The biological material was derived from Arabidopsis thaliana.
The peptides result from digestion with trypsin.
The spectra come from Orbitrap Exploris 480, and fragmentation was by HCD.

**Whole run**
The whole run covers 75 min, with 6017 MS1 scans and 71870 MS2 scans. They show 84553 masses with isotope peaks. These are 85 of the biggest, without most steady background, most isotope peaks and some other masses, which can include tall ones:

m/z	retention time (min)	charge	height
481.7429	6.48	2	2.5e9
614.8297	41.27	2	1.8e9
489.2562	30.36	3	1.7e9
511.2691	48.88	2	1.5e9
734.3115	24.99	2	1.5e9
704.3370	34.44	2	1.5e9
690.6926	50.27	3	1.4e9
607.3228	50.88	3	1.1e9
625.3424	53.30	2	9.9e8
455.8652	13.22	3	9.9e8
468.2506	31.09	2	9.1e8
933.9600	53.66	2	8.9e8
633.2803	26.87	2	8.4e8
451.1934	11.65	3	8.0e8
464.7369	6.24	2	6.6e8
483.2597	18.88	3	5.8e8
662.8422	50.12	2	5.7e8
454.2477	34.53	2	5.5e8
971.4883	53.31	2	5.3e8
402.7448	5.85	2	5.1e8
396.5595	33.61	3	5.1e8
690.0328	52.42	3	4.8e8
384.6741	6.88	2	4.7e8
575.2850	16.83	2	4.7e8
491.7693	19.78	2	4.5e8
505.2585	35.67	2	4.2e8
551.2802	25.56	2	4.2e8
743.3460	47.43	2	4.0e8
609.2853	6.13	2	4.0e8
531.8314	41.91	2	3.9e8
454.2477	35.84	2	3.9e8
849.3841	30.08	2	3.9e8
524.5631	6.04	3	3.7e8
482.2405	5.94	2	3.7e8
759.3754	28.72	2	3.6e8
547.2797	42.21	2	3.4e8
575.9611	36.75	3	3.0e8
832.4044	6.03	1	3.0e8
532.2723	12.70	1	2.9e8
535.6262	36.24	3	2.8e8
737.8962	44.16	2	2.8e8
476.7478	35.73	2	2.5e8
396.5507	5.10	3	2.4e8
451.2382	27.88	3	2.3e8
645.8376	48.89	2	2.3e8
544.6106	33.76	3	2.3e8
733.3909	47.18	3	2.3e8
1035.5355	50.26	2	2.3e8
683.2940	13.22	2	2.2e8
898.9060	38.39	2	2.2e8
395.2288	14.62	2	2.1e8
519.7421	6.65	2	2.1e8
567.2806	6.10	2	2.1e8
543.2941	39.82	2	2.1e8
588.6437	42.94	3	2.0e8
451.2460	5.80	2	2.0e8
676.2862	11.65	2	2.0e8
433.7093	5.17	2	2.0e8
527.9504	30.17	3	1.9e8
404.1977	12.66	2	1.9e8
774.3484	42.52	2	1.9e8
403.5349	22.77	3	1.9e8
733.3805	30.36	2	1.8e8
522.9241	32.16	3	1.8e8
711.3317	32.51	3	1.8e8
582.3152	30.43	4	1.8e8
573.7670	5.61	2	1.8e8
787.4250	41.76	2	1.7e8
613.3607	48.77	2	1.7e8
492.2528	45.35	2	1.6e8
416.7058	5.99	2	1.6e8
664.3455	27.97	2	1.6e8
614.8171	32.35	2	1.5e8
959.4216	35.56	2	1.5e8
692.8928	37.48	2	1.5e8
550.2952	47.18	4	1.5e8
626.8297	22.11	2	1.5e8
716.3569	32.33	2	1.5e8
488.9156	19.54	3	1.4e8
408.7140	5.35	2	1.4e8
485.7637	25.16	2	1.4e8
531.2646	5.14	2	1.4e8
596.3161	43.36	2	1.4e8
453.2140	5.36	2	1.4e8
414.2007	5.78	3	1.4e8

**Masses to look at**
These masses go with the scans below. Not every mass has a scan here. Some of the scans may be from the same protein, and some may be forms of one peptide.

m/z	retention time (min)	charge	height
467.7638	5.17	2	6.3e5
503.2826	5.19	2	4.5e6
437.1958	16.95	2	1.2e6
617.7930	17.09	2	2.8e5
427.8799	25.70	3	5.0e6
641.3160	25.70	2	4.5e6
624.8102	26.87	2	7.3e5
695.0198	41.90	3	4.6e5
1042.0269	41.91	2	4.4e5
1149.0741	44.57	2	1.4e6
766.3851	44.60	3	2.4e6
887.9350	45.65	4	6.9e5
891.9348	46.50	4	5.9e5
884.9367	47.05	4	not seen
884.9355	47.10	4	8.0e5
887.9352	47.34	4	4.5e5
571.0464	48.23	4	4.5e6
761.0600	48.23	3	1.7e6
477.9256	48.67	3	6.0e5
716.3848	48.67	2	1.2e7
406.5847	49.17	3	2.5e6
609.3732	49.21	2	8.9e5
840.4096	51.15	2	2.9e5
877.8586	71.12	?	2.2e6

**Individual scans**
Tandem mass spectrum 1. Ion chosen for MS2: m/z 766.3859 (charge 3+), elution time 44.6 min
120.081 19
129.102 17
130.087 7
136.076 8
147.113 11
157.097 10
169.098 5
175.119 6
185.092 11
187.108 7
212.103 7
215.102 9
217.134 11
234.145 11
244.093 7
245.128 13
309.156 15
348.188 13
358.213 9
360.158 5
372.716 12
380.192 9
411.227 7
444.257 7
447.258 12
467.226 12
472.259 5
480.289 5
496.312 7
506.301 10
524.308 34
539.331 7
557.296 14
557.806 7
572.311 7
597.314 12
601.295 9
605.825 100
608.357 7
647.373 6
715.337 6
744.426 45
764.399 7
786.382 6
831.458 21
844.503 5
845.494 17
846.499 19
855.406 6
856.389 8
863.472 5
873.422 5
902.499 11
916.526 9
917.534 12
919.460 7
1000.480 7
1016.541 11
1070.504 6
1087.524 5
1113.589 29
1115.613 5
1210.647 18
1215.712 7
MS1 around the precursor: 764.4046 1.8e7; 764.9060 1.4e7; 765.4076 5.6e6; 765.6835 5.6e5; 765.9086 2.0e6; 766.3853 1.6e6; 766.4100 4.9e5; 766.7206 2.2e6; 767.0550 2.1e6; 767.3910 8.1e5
Putative peptide: VDPFLNENASPPNASPSIVNSK
How sure: confident, 99%
Peak assignments:
120.081 imm(F)
129.102 y1-H2O
130.087 y1-NH3
147.113 y1
157.097 int(SP-CO)
185.092 int(SP)
187.108 a2
212.103 int(PN)
215.102 b2
217.134 int(PF-CO)
234.145 y2
244.093 int(NE)
245.128 int(PF)
309.156 int(PPN)
348.188 y3
358.213 int(PFL)
360.158 int(DPF)
372.716 y7 2+
380.192 int(PPNA)
447.258 y4
467.226 int(PPNAS)
472.259 int(PFLN)
557.296 y11 2+
572.311 b5
597.314 y12-NH3 2+
601.295 int(PFLNE)
605.825 y12 2+
647.373 y6
715.337 int(PFLNEN)
744.426 y7
831.458 y8
902.499 y9
1000.480 b9
1016.541 y10
1113.589 y11
1210.647 y12

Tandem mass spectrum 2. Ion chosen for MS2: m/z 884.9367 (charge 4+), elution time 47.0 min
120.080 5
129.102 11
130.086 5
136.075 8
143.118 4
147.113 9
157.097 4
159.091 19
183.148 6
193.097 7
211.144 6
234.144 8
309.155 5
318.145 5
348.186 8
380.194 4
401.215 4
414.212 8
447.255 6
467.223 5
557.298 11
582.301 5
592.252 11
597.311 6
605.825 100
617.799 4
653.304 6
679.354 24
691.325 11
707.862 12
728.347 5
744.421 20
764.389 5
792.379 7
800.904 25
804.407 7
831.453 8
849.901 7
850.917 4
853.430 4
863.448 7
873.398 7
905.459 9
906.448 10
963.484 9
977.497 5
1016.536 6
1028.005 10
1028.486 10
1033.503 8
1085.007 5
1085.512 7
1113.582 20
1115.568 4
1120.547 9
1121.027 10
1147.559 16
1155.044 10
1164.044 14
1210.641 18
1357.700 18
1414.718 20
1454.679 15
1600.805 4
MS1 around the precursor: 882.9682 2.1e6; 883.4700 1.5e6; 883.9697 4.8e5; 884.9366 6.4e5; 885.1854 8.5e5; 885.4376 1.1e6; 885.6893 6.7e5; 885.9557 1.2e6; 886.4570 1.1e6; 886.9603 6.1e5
Relative to scan 1, this peptide measures about 1239.58 Da heavier. Recurring here: that scan's y4, y7, y8, y10, y11, y11 2+, y12 and y12 2+. Shifted by that mass: scan 1's b2 to 1454.679 (b12 here).
Putative peptide: GYPIW[Trp->Kynurenin]HDPNRVDPFLNENASPPNASPSIVNSK
How sure: likely, 80%
Peak assignments:
120.080 imm(F)
129.102 y1-H2O
130.086 y1-NH3
136.075 imm(Y)
147.113 y1
159.091 imm(W)
183.148 int(PI-CO)
193.097 a2
211.144 int(PI)
234.144 y2
309.155 int(PPN)
318.145 b3
348.186 y3
380.194 int(PPNA)
401.215 int(PIW[Trp->Kynurenin])
447.255 y4
467.223 int(PPNAS)
557.298 y11 2+
582.301 int(PNRVD)
597.311 y12-NH3 2+
605.825 y12 2+
653.304 int(PIW[Trp->Kynurenin]HD)
679.354 int(PNRVDP)
744.421 y7
831.453 y8
849.901 b14 2+
873.398 b7
906.448 b15 2+
963.484 b16 2+
1016.536 y10
1028.005 b17 2+
1033.503 y20-NH3 2+
1085.007 b18 2+
1085.512 b18 2+ isotope
1113.582 y11
1120.547 b19 2+
1155.044 b20-H2O 2+
1164.044 b20 2+
1210.641 y12
1454.679 b12

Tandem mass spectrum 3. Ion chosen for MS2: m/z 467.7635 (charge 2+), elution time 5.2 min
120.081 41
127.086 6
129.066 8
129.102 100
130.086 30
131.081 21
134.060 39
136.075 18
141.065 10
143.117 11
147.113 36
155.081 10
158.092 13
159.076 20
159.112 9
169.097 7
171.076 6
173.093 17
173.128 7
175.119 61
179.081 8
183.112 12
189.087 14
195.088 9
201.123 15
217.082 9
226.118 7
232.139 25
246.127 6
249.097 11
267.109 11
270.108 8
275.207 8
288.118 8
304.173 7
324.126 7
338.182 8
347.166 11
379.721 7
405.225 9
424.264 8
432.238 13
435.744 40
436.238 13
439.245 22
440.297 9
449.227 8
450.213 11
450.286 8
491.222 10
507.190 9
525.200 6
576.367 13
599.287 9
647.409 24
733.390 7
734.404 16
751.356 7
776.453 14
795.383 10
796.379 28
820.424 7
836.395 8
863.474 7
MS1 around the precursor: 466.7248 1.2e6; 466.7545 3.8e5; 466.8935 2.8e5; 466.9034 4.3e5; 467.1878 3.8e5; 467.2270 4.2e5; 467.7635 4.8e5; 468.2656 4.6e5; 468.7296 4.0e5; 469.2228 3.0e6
Putative peptide: ASEATSLKK
How sure: confident, 99%
Peak assignments:
129.102 y1-H2O
130.086 y1-NH3
131.081 a2
141.065 b2-H2O
147.113 y1
159.076 b2
270.108 b3-H2O
275.207 y2
288.118 b3
379.721 y7-H2O 2+
432.238 y8 2+
576.367 y5
647.409 y6
776.453 y7
863.474 y8

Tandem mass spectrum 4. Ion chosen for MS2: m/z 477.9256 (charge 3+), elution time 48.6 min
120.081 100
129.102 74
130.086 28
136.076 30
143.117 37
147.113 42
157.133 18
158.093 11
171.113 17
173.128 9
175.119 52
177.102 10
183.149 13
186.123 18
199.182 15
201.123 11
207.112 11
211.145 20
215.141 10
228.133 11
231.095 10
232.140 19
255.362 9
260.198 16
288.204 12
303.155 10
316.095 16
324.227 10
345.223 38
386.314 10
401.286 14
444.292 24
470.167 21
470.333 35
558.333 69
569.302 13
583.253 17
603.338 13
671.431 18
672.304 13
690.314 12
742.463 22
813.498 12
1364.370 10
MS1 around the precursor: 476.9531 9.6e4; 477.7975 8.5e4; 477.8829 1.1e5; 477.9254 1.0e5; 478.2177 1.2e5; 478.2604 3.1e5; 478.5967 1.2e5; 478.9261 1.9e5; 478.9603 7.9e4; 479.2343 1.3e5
Putative peptide: EGM[Oxidation]ATLAALNVLGR
How sure: confident, 99%
Peak assignments:
158.093 y1-NH3
175.119 y1
232.140 y2
316.095 b3-H2O
345.223 y3
444.292 y4
558.333 y5
671.431 y6
672.304 b7-H2O
690.314 b7
742.463 y7
813.498 y8

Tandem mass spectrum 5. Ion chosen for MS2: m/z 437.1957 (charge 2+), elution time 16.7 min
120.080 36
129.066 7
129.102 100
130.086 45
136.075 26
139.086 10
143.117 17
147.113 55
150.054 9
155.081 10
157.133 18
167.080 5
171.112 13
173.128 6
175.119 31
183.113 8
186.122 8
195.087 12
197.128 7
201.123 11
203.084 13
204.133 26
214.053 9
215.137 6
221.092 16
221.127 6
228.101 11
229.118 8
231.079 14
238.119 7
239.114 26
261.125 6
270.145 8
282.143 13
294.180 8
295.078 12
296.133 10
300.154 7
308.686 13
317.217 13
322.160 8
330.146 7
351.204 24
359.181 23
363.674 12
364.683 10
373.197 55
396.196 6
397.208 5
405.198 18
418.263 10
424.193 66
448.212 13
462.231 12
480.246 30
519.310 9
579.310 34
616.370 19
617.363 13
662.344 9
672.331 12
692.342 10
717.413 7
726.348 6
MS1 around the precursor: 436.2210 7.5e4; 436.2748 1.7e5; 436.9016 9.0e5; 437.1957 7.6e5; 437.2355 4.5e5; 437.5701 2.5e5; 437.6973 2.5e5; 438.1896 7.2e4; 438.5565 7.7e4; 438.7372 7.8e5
Putative peptide: M[Oxidation]M[Oxidation]VEGFK
How sure: confident, 99%
Peak assignments:
120.080 imm(F)
129.102 y1-H2O
130.086 y1-NH3
147.113 y1
231.079 b2-CH4SO
294.180 y2
295.078 b2
330.146 b3-CH4SO
351.204 y3
363.674 y6 2+
405.198 p-CH4SO 2+
462.231 y4-H2O
480.246 y4
579.310 y5
726.348 y6
Probable second peptide in the scan: THGQPATPTTLGK/3 at m/z 436.90, with y2 204.133, b2 239.114, b3 296.133, y3 317.217, y4 418.263, b4 424.193, y5 519.310, y7 717.413

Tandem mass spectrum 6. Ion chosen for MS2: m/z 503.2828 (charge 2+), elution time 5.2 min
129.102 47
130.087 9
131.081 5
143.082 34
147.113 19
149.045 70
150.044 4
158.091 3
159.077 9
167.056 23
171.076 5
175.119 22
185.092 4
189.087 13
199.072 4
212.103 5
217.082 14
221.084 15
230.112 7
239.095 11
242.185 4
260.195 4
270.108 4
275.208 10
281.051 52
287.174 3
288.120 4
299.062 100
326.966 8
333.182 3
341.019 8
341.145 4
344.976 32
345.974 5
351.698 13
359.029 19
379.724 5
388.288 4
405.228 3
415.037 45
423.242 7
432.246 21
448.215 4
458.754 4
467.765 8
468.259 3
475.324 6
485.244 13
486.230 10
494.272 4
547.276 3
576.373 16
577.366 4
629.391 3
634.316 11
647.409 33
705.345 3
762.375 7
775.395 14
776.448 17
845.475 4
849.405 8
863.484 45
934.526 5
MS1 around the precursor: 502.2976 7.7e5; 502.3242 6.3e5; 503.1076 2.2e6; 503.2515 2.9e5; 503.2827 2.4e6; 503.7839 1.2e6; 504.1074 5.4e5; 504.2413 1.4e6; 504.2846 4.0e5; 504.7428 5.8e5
Against scan 3, the neutral mass is about 71.04 Da heavier. The two peak together, so the shorter may have broken off the longer in the ion source. Shared peaks include scan 3's y1, y2, y5, y6, y7, y8 and y8 2+. Moved by the same mass: scan 3's b2 to 230.112 (b3 here).
Putative peptide: AASEATSLKK
How sure: confident, 99%
Peak assignments:
129.102 y1-H2O
130.087 y1-NH3
143.082 b2
147.113 y1
212.103 b3-H2O
230.112 b3
270.108 int(ASE-H2O)
275.208 y2
288.120 int(ASE)
341.145 b4-H2O
379.724 y7-H2O 2+
388.288 y3
423.242 y8-H2O 2+
432.246 y8 2+
458.754 y9-H2O 2+
467.765 y9 2+
475.324 y4
576.373 y5
647.409 y6
776.448 y7
845.475 y8-H2O
863.484 y8
934.526 y9

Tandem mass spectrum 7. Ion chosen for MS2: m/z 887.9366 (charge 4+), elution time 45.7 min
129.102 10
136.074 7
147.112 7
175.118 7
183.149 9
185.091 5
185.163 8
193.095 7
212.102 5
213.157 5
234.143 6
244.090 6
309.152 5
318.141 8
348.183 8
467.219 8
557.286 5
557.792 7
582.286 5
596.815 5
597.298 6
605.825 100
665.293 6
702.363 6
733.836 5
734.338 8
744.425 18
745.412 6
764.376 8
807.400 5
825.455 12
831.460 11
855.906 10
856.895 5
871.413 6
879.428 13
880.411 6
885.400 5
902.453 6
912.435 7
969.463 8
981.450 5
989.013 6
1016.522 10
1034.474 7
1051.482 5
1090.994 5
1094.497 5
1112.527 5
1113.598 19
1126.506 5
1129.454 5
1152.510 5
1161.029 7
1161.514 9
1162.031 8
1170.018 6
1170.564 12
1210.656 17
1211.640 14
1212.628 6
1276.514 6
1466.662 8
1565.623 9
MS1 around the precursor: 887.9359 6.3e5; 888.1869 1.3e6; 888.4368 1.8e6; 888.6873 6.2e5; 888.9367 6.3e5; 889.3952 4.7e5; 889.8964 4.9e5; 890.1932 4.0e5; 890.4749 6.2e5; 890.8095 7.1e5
Putative peptide: GYPIW[Oxidation]HDPNRVDPFLNENASPPNASPSIVNSK
How sure: unlikely, 30%
Alternatives: GYPIWH[Oxidation]DPNRVDPFLNENASPPNASPSIVNSK [unlikely, 5%]
Peak assignments (best match):
129.102 y1-H2O
136.074 imm(Y)
147.112 y1
185.091 int(SP)
185.163 int(IV-CO)
193.095 a2
212.102 int(PN)
213.157 int(IV)
234.143 y2
244.090 int(NE)
309.152 int(PPN)
318.141 b3
348.183 y3
467.219 int(PPNAS)
557.286 y11 2+
557.792 y11 2+ isotope
596.815 y12-H2O 2+
597.298 y12-NH3 2+
605.825 y12 2+
733.836 b12 2+
734.338 b12 2+ isotope
744.425 y7
831.460 y8
855.906 b14 2+
885.400 b7
912.435 b15 2+
969.463 b16 2+
1016.522 y10
1090.994 b18 2+
1113.598 y11
1126.506 b19 2+
1161.029 b20-H2O 2+
1161.514 b20-NH3 2+
1170.018 b20 2+
1210.656 y12
1466.662 b12

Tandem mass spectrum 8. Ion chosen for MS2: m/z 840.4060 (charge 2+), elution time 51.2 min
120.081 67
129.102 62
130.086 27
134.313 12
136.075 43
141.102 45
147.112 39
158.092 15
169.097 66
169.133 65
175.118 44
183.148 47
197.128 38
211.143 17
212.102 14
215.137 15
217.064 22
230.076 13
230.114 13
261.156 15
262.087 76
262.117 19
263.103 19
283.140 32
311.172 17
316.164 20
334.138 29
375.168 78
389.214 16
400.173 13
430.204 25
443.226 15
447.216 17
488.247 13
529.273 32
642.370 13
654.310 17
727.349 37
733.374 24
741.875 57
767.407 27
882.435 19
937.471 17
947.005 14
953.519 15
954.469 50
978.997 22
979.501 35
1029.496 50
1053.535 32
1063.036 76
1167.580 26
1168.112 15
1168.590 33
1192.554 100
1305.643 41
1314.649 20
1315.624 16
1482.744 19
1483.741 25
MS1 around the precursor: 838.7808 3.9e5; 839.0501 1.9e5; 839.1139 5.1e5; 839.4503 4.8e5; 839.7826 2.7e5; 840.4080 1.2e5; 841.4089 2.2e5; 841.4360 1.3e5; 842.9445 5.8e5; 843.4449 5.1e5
Putative peptide: M[Oxidation]NLIYFDLYQSTR
How sure: confident, 99%
Peak assignments:
120.081 imm(F)
136.075 imm(Y)
158.092 y1-NH3
175.118 y1
262.087 b2
311.172 b3-CH4SO
375.168 b3
488.247 b4
654.310 y5
767.407 y6
882.435 y7
1029.496 y8
1192.554 y9
1305.643 y10

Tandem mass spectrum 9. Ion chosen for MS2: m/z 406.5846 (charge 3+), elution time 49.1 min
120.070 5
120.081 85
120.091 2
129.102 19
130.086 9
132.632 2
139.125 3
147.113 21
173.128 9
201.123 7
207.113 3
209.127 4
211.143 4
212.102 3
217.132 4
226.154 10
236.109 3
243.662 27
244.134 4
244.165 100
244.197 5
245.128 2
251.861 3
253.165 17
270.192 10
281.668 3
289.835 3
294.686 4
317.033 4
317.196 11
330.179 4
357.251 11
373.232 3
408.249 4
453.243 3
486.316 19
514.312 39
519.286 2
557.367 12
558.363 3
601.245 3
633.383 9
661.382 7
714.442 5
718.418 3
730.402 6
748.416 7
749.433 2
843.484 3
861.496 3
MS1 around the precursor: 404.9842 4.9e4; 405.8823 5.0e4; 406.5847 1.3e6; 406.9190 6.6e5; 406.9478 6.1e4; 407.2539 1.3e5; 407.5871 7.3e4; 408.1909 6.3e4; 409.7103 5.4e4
Putative peptide: LRPFFSLIPK
How sure: confident, 99%
Peak assignments:
120.081 imm(F)
129.102 y1-H2O
130.086 y1-NH3
147.113 y1
173.128 int(SL-CO)
201.123 int(SL)
211.143 int(IP)
217.132 int(PF-CO)
226.154 y2-H2O
244.165 y2
245.128 int(PF)
253.165 b2-NH3
270.192 b2
357.251 y3
486.316 a4
514.312 b4
557.367 y5
633.383 a5
661.382 b5
730.402 b6-H2O
748.416 b6
843.484 b7-H2O
861.496 b7

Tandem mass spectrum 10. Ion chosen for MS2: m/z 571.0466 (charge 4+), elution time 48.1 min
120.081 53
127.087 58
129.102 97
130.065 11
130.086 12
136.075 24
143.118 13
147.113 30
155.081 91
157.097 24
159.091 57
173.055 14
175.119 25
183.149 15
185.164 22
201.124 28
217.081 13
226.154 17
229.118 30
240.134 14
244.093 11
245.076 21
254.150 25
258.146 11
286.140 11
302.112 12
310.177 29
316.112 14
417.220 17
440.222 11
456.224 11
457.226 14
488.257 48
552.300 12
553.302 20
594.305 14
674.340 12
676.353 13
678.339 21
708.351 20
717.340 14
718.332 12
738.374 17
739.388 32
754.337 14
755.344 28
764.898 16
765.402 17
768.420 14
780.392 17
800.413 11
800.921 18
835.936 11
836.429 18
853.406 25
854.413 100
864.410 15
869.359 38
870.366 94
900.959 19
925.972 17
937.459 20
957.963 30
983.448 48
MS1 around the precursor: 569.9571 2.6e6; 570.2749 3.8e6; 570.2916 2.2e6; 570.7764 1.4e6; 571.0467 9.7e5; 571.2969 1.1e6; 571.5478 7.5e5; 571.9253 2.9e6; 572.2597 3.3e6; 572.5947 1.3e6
Putative peptide: GPVIDEAALVEHLKENPM[Oxidation]FR
How sure: confident, 99%
Peak assignments:
120.081 imm(F)
127.087 a2
155.081 b2
175.119 y1
226.154 a3
254.150 b3
316.112 int(DEA)
457.226 int(VIDE)
594.305 y9 2+
708.351 y11 2+
764.898 y12 2+
765.402 y12 2+ isotope
768.420 y13-CH4SO 2+
800.413 y13 2+
800.921 y13 2+ isotope
835.936 y14 2+
925.972 y16-CH4SO 2+
937.459 y7
957.963 y16 2+

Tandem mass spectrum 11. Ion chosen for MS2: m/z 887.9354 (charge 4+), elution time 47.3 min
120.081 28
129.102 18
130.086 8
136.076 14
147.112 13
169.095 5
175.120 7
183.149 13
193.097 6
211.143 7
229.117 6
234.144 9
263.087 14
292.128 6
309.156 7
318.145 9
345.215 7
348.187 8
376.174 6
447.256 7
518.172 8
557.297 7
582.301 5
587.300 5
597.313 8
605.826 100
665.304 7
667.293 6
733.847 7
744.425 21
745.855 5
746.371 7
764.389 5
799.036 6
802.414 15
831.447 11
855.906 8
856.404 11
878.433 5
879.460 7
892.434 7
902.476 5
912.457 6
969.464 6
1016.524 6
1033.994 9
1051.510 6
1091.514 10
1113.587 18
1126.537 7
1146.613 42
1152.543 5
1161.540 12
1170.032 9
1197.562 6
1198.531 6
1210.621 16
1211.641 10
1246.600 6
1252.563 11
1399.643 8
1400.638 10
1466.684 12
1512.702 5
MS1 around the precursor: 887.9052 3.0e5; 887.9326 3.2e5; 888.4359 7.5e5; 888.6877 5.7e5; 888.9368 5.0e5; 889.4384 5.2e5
Relative to scan 1, this peptide measures about 1251.58 Da heavier. The peaks in common include scan 1's y4, y7, y8, y10, y11, y11 2+, y12 and y12 2+. Moved by the same mass: that scan's b2 to 1466.684 (b12 here).
Putative peptide: GYPIW[Oxidation]HDPNRVDPFLNENASPPNASPSIVNSK
How sure: possible, 60%
Alternatives: GYPIWH[Oxidation]DPNRVDPFLNENASPPNASPSIVNSK [unlikely, 10%]
Peak assignments (best match):
120.081 imm(F)
129.102 y1-H2O
130.086 y1-NH3
136.076 imm(Y)
147.112 y1
183.149 int(PI-CO)
193.097 a2
211.143 int(PI)
234.144 y2
309.156 int(PPN)
318.145 b3
348.187 y3
447.256 y4
557.297 y11 2+
582.301 int(PNRVD)
597.313 y12-NH3 2+
605.826 y12 2+
665.304 int(PIW[Oxidation]HD)
733.847 b12 2+
744.425 y7
831.447 y8
855.906 b14 2+
856.404 b14 2+ isotope
902.476 y9
912.457 b15 2+
969.464 b16 2+
1016.524 y10
1033.994 b17 2+
1113.587 y11
1126.537 b19 2+
1161.540 b20-NH3 2+
1170.032 b20 2+
1210.621 y12
1252.563 b10
1466.684 b12

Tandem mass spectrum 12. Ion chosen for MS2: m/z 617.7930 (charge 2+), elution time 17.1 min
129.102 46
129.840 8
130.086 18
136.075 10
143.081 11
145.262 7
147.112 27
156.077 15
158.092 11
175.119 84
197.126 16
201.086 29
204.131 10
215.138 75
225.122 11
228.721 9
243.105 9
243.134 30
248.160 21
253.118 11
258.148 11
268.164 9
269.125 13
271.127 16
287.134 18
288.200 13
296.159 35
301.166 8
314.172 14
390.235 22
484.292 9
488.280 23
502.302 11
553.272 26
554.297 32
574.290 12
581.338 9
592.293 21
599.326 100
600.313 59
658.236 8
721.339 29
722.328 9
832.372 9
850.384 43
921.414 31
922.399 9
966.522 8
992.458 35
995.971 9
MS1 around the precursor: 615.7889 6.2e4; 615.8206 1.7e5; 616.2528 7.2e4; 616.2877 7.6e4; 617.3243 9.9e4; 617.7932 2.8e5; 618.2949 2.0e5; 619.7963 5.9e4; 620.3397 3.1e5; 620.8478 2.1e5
Putative peptide: ELAAEESDGSVK
How sure: confident, 99%
Peak assignments:
129.102 y1-H2O
130.086 y1-NH3
147.112 y1
215.138 a2
225.122 b2-H2O
243.134 b2
296.159 b3-H2O
314.172 b3
390.235 y4
553.272 y11 2+
574.290 y6-H2O
592.293 y6
721.339 y7
832.372 y8-H2O
850.384 y8
921.414 y9
992.458 y10

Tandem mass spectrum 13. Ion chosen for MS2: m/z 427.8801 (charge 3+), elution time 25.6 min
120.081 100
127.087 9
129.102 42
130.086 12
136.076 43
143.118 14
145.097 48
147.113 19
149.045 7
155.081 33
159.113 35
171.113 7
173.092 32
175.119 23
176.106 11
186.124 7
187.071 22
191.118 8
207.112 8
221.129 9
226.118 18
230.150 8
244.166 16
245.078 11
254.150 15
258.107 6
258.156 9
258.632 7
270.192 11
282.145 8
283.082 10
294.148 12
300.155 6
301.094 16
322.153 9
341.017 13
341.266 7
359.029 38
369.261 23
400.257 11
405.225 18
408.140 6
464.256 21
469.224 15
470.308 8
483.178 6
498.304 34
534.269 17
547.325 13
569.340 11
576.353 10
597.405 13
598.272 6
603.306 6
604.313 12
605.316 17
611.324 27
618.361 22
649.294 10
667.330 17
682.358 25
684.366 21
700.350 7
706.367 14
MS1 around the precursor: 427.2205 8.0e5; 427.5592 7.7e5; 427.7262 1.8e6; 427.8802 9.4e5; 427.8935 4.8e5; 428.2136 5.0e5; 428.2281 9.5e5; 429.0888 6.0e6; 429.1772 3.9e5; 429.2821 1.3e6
Putative peptide: RIVEADEFM[Oxidation]R
How sure: confident, 99%
Peak assignments:
120.081 imm(F)
127.087 b2-NH3 2+
175.119 y1
258.156 y2-CH4SO
270.192 b2
282.145 int(VEA-H2O)
300.155 int(VEA)
322.153 y2
341.266 a3
369.261 b3
405.225 y3-CH4SO
469.224 y3
470.308 a4
498.304 b4
534.269 y4-CH4SO
569.340 b5
649.294 y5-CH4SO
684.366 b6

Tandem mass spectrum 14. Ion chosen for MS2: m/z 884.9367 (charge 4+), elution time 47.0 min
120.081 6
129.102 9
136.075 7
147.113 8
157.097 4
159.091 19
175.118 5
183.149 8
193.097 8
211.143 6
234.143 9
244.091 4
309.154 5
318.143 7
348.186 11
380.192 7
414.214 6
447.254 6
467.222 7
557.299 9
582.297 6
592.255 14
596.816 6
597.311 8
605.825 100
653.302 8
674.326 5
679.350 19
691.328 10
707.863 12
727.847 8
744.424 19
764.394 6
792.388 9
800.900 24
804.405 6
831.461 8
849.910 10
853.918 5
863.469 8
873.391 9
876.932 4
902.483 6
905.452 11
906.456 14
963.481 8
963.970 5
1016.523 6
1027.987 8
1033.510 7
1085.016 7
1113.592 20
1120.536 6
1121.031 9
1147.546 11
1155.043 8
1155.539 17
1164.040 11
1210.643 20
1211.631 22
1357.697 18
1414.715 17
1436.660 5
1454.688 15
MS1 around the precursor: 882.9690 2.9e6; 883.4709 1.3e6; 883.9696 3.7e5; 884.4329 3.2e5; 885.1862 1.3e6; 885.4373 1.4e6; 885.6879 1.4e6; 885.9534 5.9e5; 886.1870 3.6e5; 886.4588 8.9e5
Compared with scan 1, the neutral mass is about 1239.58 Da heavier. The peaks in common include scan 1's y7, y8, y9, y10, y11, y11 2+, y12 and y12 2+. Shifted by that mass: that scan's b2 to 1454.688 (b12 here).
Putative peptide: GYPIW[Trp->Kynurenin]HDPNRVDPFLNENASPPNASPSIVNSK
How sure: likely, 80%
Peak assignments:
120.081 imm(F)
129.102 y1-H2O
136.075 imm(Y)
147.113 y1
159.091 imm(W)
183.149 int(PI-CO)
193.097 a2
211.143 int(PI)
234.143 y2
244.091 int(NE)
309.154 int(PPN)
318.143 b3
348.186 y3
380.192 int(PPNA)
447.254 y4
467.222 int(PPNAS)
557.299 y11 2+
582.297 int(PNRVD)
596.816 y12-H2O 2+
597.311 y12-NH3 2+
605.825 y12 2+
653.302 int(PIW[Trp->Kynurenin]HD)
679.350 int(PNRVDP)
727.847 b12 2+
744.424 y7
831.461 y8
849.910 b14 2+
873.391 b7
902.483 y9
906.456 b15 2+
963.481 b16 2+
1016.523 y10
1027.987 b17 2+
1033.510 y20-NH3 2+
1085.016 b18 2+
1113.592 y11
1120.536 b19 2+
1121.031 b19 2+ isotope
1155.043 b20-H2O 2+
1155.539 b20-NH3 2+
1164.040 b20 2+
1210.643 y12
1436.660 b12-H2O
1454.688 b12

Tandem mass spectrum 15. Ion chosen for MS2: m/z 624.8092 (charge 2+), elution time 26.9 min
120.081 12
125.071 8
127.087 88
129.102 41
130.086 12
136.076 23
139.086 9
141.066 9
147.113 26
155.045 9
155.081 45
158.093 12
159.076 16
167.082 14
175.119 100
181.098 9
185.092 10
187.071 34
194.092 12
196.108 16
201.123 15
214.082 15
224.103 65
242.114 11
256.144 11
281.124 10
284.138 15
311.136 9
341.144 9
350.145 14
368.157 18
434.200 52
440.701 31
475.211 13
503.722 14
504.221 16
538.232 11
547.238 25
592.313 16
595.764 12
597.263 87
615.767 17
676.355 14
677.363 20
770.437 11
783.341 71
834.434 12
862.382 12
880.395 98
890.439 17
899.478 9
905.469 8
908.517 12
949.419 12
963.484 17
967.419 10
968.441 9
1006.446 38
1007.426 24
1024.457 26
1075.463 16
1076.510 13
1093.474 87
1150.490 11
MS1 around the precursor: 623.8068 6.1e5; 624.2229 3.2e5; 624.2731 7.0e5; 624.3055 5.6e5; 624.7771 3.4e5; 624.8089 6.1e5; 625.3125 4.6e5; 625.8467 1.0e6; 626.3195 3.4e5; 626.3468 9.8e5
Putative peptide: GEVEAEM[Oxidation]AGVLK
How sure: probable, 90%
Peak assignments:
129.102 y1-H2O
130.086 y1-NH3
147.113 y1
159.076 a2
187.071 b2
597.263 b6-H2O
770.437 y8-CH4SO
834.434 y8
899.478 y9-CH4SO
963.484 y9

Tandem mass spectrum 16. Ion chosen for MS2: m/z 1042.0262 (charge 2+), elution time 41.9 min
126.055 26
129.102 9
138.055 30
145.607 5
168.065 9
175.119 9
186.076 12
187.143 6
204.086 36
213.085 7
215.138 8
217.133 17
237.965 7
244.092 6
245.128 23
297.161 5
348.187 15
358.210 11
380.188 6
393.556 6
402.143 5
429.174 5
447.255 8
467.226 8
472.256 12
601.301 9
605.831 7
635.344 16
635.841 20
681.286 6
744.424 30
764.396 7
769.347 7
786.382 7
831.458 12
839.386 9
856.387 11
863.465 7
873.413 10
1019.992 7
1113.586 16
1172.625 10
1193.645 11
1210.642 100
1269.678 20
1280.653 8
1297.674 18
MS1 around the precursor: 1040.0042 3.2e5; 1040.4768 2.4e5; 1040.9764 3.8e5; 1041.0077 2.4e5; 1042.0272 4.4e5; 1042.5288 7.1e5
Relative to scan 1, the neutral mass is about 214.10 Da lighter. The peaks in common include scan 1's y3, y4, y7, y8, y11, y12 and y12 2+. Shifted by that mass: scan 1's b5 to 358.210 (b3 here), b9 to 786.382 (b7 here).
Putative peptide: PFLNENASPPNASPSIVNSK
How sure: confident, 99%
Peak assignments:
129.102 y1-H2O
217.133 a2
244.092 int(NE)
245.128 b2
348.187 y3
358.210 b3
429.174 int(NENA)
447.255 y4
467.226 int(PPNAS)
472.256 b4
601.301 b5
605.831 y12 2+
744.424 y7
769.347 b7-NH3
786.382 b7
831.458 y8
856.387 b8-NH3
873.413 b8
1113.586 y11
1210.642 y12
1280.653 y13-NH3
1297.674 y13

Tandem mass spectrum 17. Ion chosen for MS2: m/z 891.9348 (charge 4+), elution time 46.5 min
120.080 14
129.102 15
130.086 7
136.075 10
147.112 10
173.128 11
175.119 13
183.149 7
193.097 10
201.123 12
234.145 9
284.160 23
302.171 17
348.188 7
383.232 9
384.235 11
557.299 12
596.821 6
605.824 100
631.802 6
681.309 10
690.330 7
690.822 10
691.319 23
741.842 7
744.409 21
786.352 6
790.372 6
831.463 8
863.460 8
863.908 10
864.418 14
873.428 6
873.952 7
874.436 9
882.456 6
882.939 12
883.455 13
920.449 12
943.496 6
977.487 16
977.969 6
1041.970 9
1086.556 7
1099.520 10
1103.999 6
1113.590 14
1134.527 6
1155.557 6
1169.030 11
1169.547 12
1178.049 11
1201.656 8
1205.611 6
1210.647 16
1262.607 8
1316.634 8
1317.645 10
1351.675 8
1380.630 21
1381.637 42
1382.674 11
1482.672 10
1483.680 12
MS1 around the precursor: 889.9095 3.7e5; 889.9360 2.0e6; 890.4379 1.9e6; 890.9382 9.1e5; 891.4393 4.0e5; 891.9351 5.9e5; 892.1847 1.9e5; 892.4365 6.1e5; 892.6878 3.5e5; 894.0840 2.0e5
Putative peptide: GYPIW[Dioxidation]HDPNRVDPFLNENASPPNASPSIVNSK
How sure: unlikely, 35%
Peak assignments:
120.080 imm(F)
129.102 y1-H2O
130.086 y1-NH3
136.075 imm(Y)
147.112 y1
173.128 int(SI-CO)
193.097 a2
201.123 int(SI)
234.145 y2
348.188 y3
557.299 y11 2+
596.821 y12-H2O 2+
605.824 y12 2+
741.842 b12 2+
786.352 b6
790.372 b13 2+
831.463 y8
863.908 b14 2+
920.449 b15 2+
1041.970 b17 2+
1099.520 y21 2+
1113.590 y11
1134.527 b19 2+
1169.030 b20-H2O 2+
1169.547 b20-NH3 2+
1178.049 b20 2+
1210.647 y12
1351.675 y14-NH3
1482.672 b12
1483.680 b12 isotope

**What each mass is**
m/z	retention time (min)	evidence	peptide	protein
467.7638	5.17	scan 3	ASEATSLKK	CAC3
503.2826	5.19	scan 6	AASEATSLKK	CAC3
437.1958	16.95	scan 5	M[Oxidation]M[Oxidation]VEGFK	HPR
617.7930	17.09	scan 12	ELAAEESDGSVK	CAC3
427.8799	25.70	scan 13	RIVEADEFM[Oxidation]R	HPR
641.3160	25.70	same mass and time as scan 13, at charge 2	RIVEADEFM[Oxidation]R	HPR
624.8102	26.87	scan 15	GEVEAEM[Oxidation]AGVLK	CAC3
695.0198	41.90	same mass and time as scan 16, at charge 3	PFLNENASPPNASPSIVNSK	HPR
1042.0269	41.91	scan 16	PFLNENASPPNASPSIVNSK	HPR
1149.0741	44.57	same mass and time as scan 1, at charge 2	VDPFLNENASPPNASPSIVNSK	HPR
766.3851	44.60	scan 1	VDPFLNENASPPNASPSIVNSK	HPR
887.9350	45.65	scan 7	GYPIW[Oxidation]HDPNRVDPFLNENASPPNASPSIVNSK (only a guess)	HPR, if the peptide is right
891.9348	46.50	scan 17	GYPIW[Dioxidation]HDPNRVDPFLNENASPPNASPSIVNSK (only a guess)	HPR, if the peptide is right
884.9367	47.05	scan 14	GYPIW[Trp->Kynurenin]HDPNRVDPFLNENASPPNASPSIVNSK (uncertain)	HPR, if the peptide is right
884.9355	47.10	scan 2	GYPIW[Trp->Kynurenin]HDPNRVDPFLNENASPPNASPSIVNSK (uncertain)	HPR, if the peptide is right
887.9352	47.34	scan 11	GYPIW[Oxidation]HDPNRVDPFLNENASPPNASPSIVNSK (uncertain)	HPR, if the peptide is right
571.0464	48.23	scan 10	GPVIDEAALVEHLKENPM[Oxidation]FR	HPR
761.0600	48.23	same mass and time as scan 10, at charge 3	GPVIDEAALVEHLKENPM[Oxidation]FR	HPR
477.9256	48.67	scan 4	EGM[Oxidation]ATLAALNVLGR	HPR
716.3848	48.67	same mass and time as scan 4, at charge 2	EGM[Oxidation]ATLAALNVLGR	HPR
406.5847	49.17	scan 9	LRPFFSLIPK	RPN6
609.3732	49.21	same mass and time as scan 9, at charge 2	LRPFFSLIPK	RPN6
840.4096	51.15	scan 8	M[Oxidation]NLIYFDLYQSTR	HPR
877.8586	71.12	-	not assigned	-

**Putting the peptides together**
- Scans 1, 4, 5, 8, 10, 13 and 16: 7 peptides of Glycerate dehydrogenase HPR, peroxisomal (HPR, Q9C9W5). These scans cover residues 137-146, 183-202, 274-293, 330-343 and 356-377 of its 386 residues. Scans 2, 7, 11, 14 and 17 may belong here too.
- Scans 3, 6, 12 and 15: 4 peptides of Acetyl-coenzyme A carboxylase carboxyl transferase subunit alpha, chloroplastic (CAC3, Q9LD43). These scans cover residues 551-560, 610-621 and 735-746 of its 769 residues.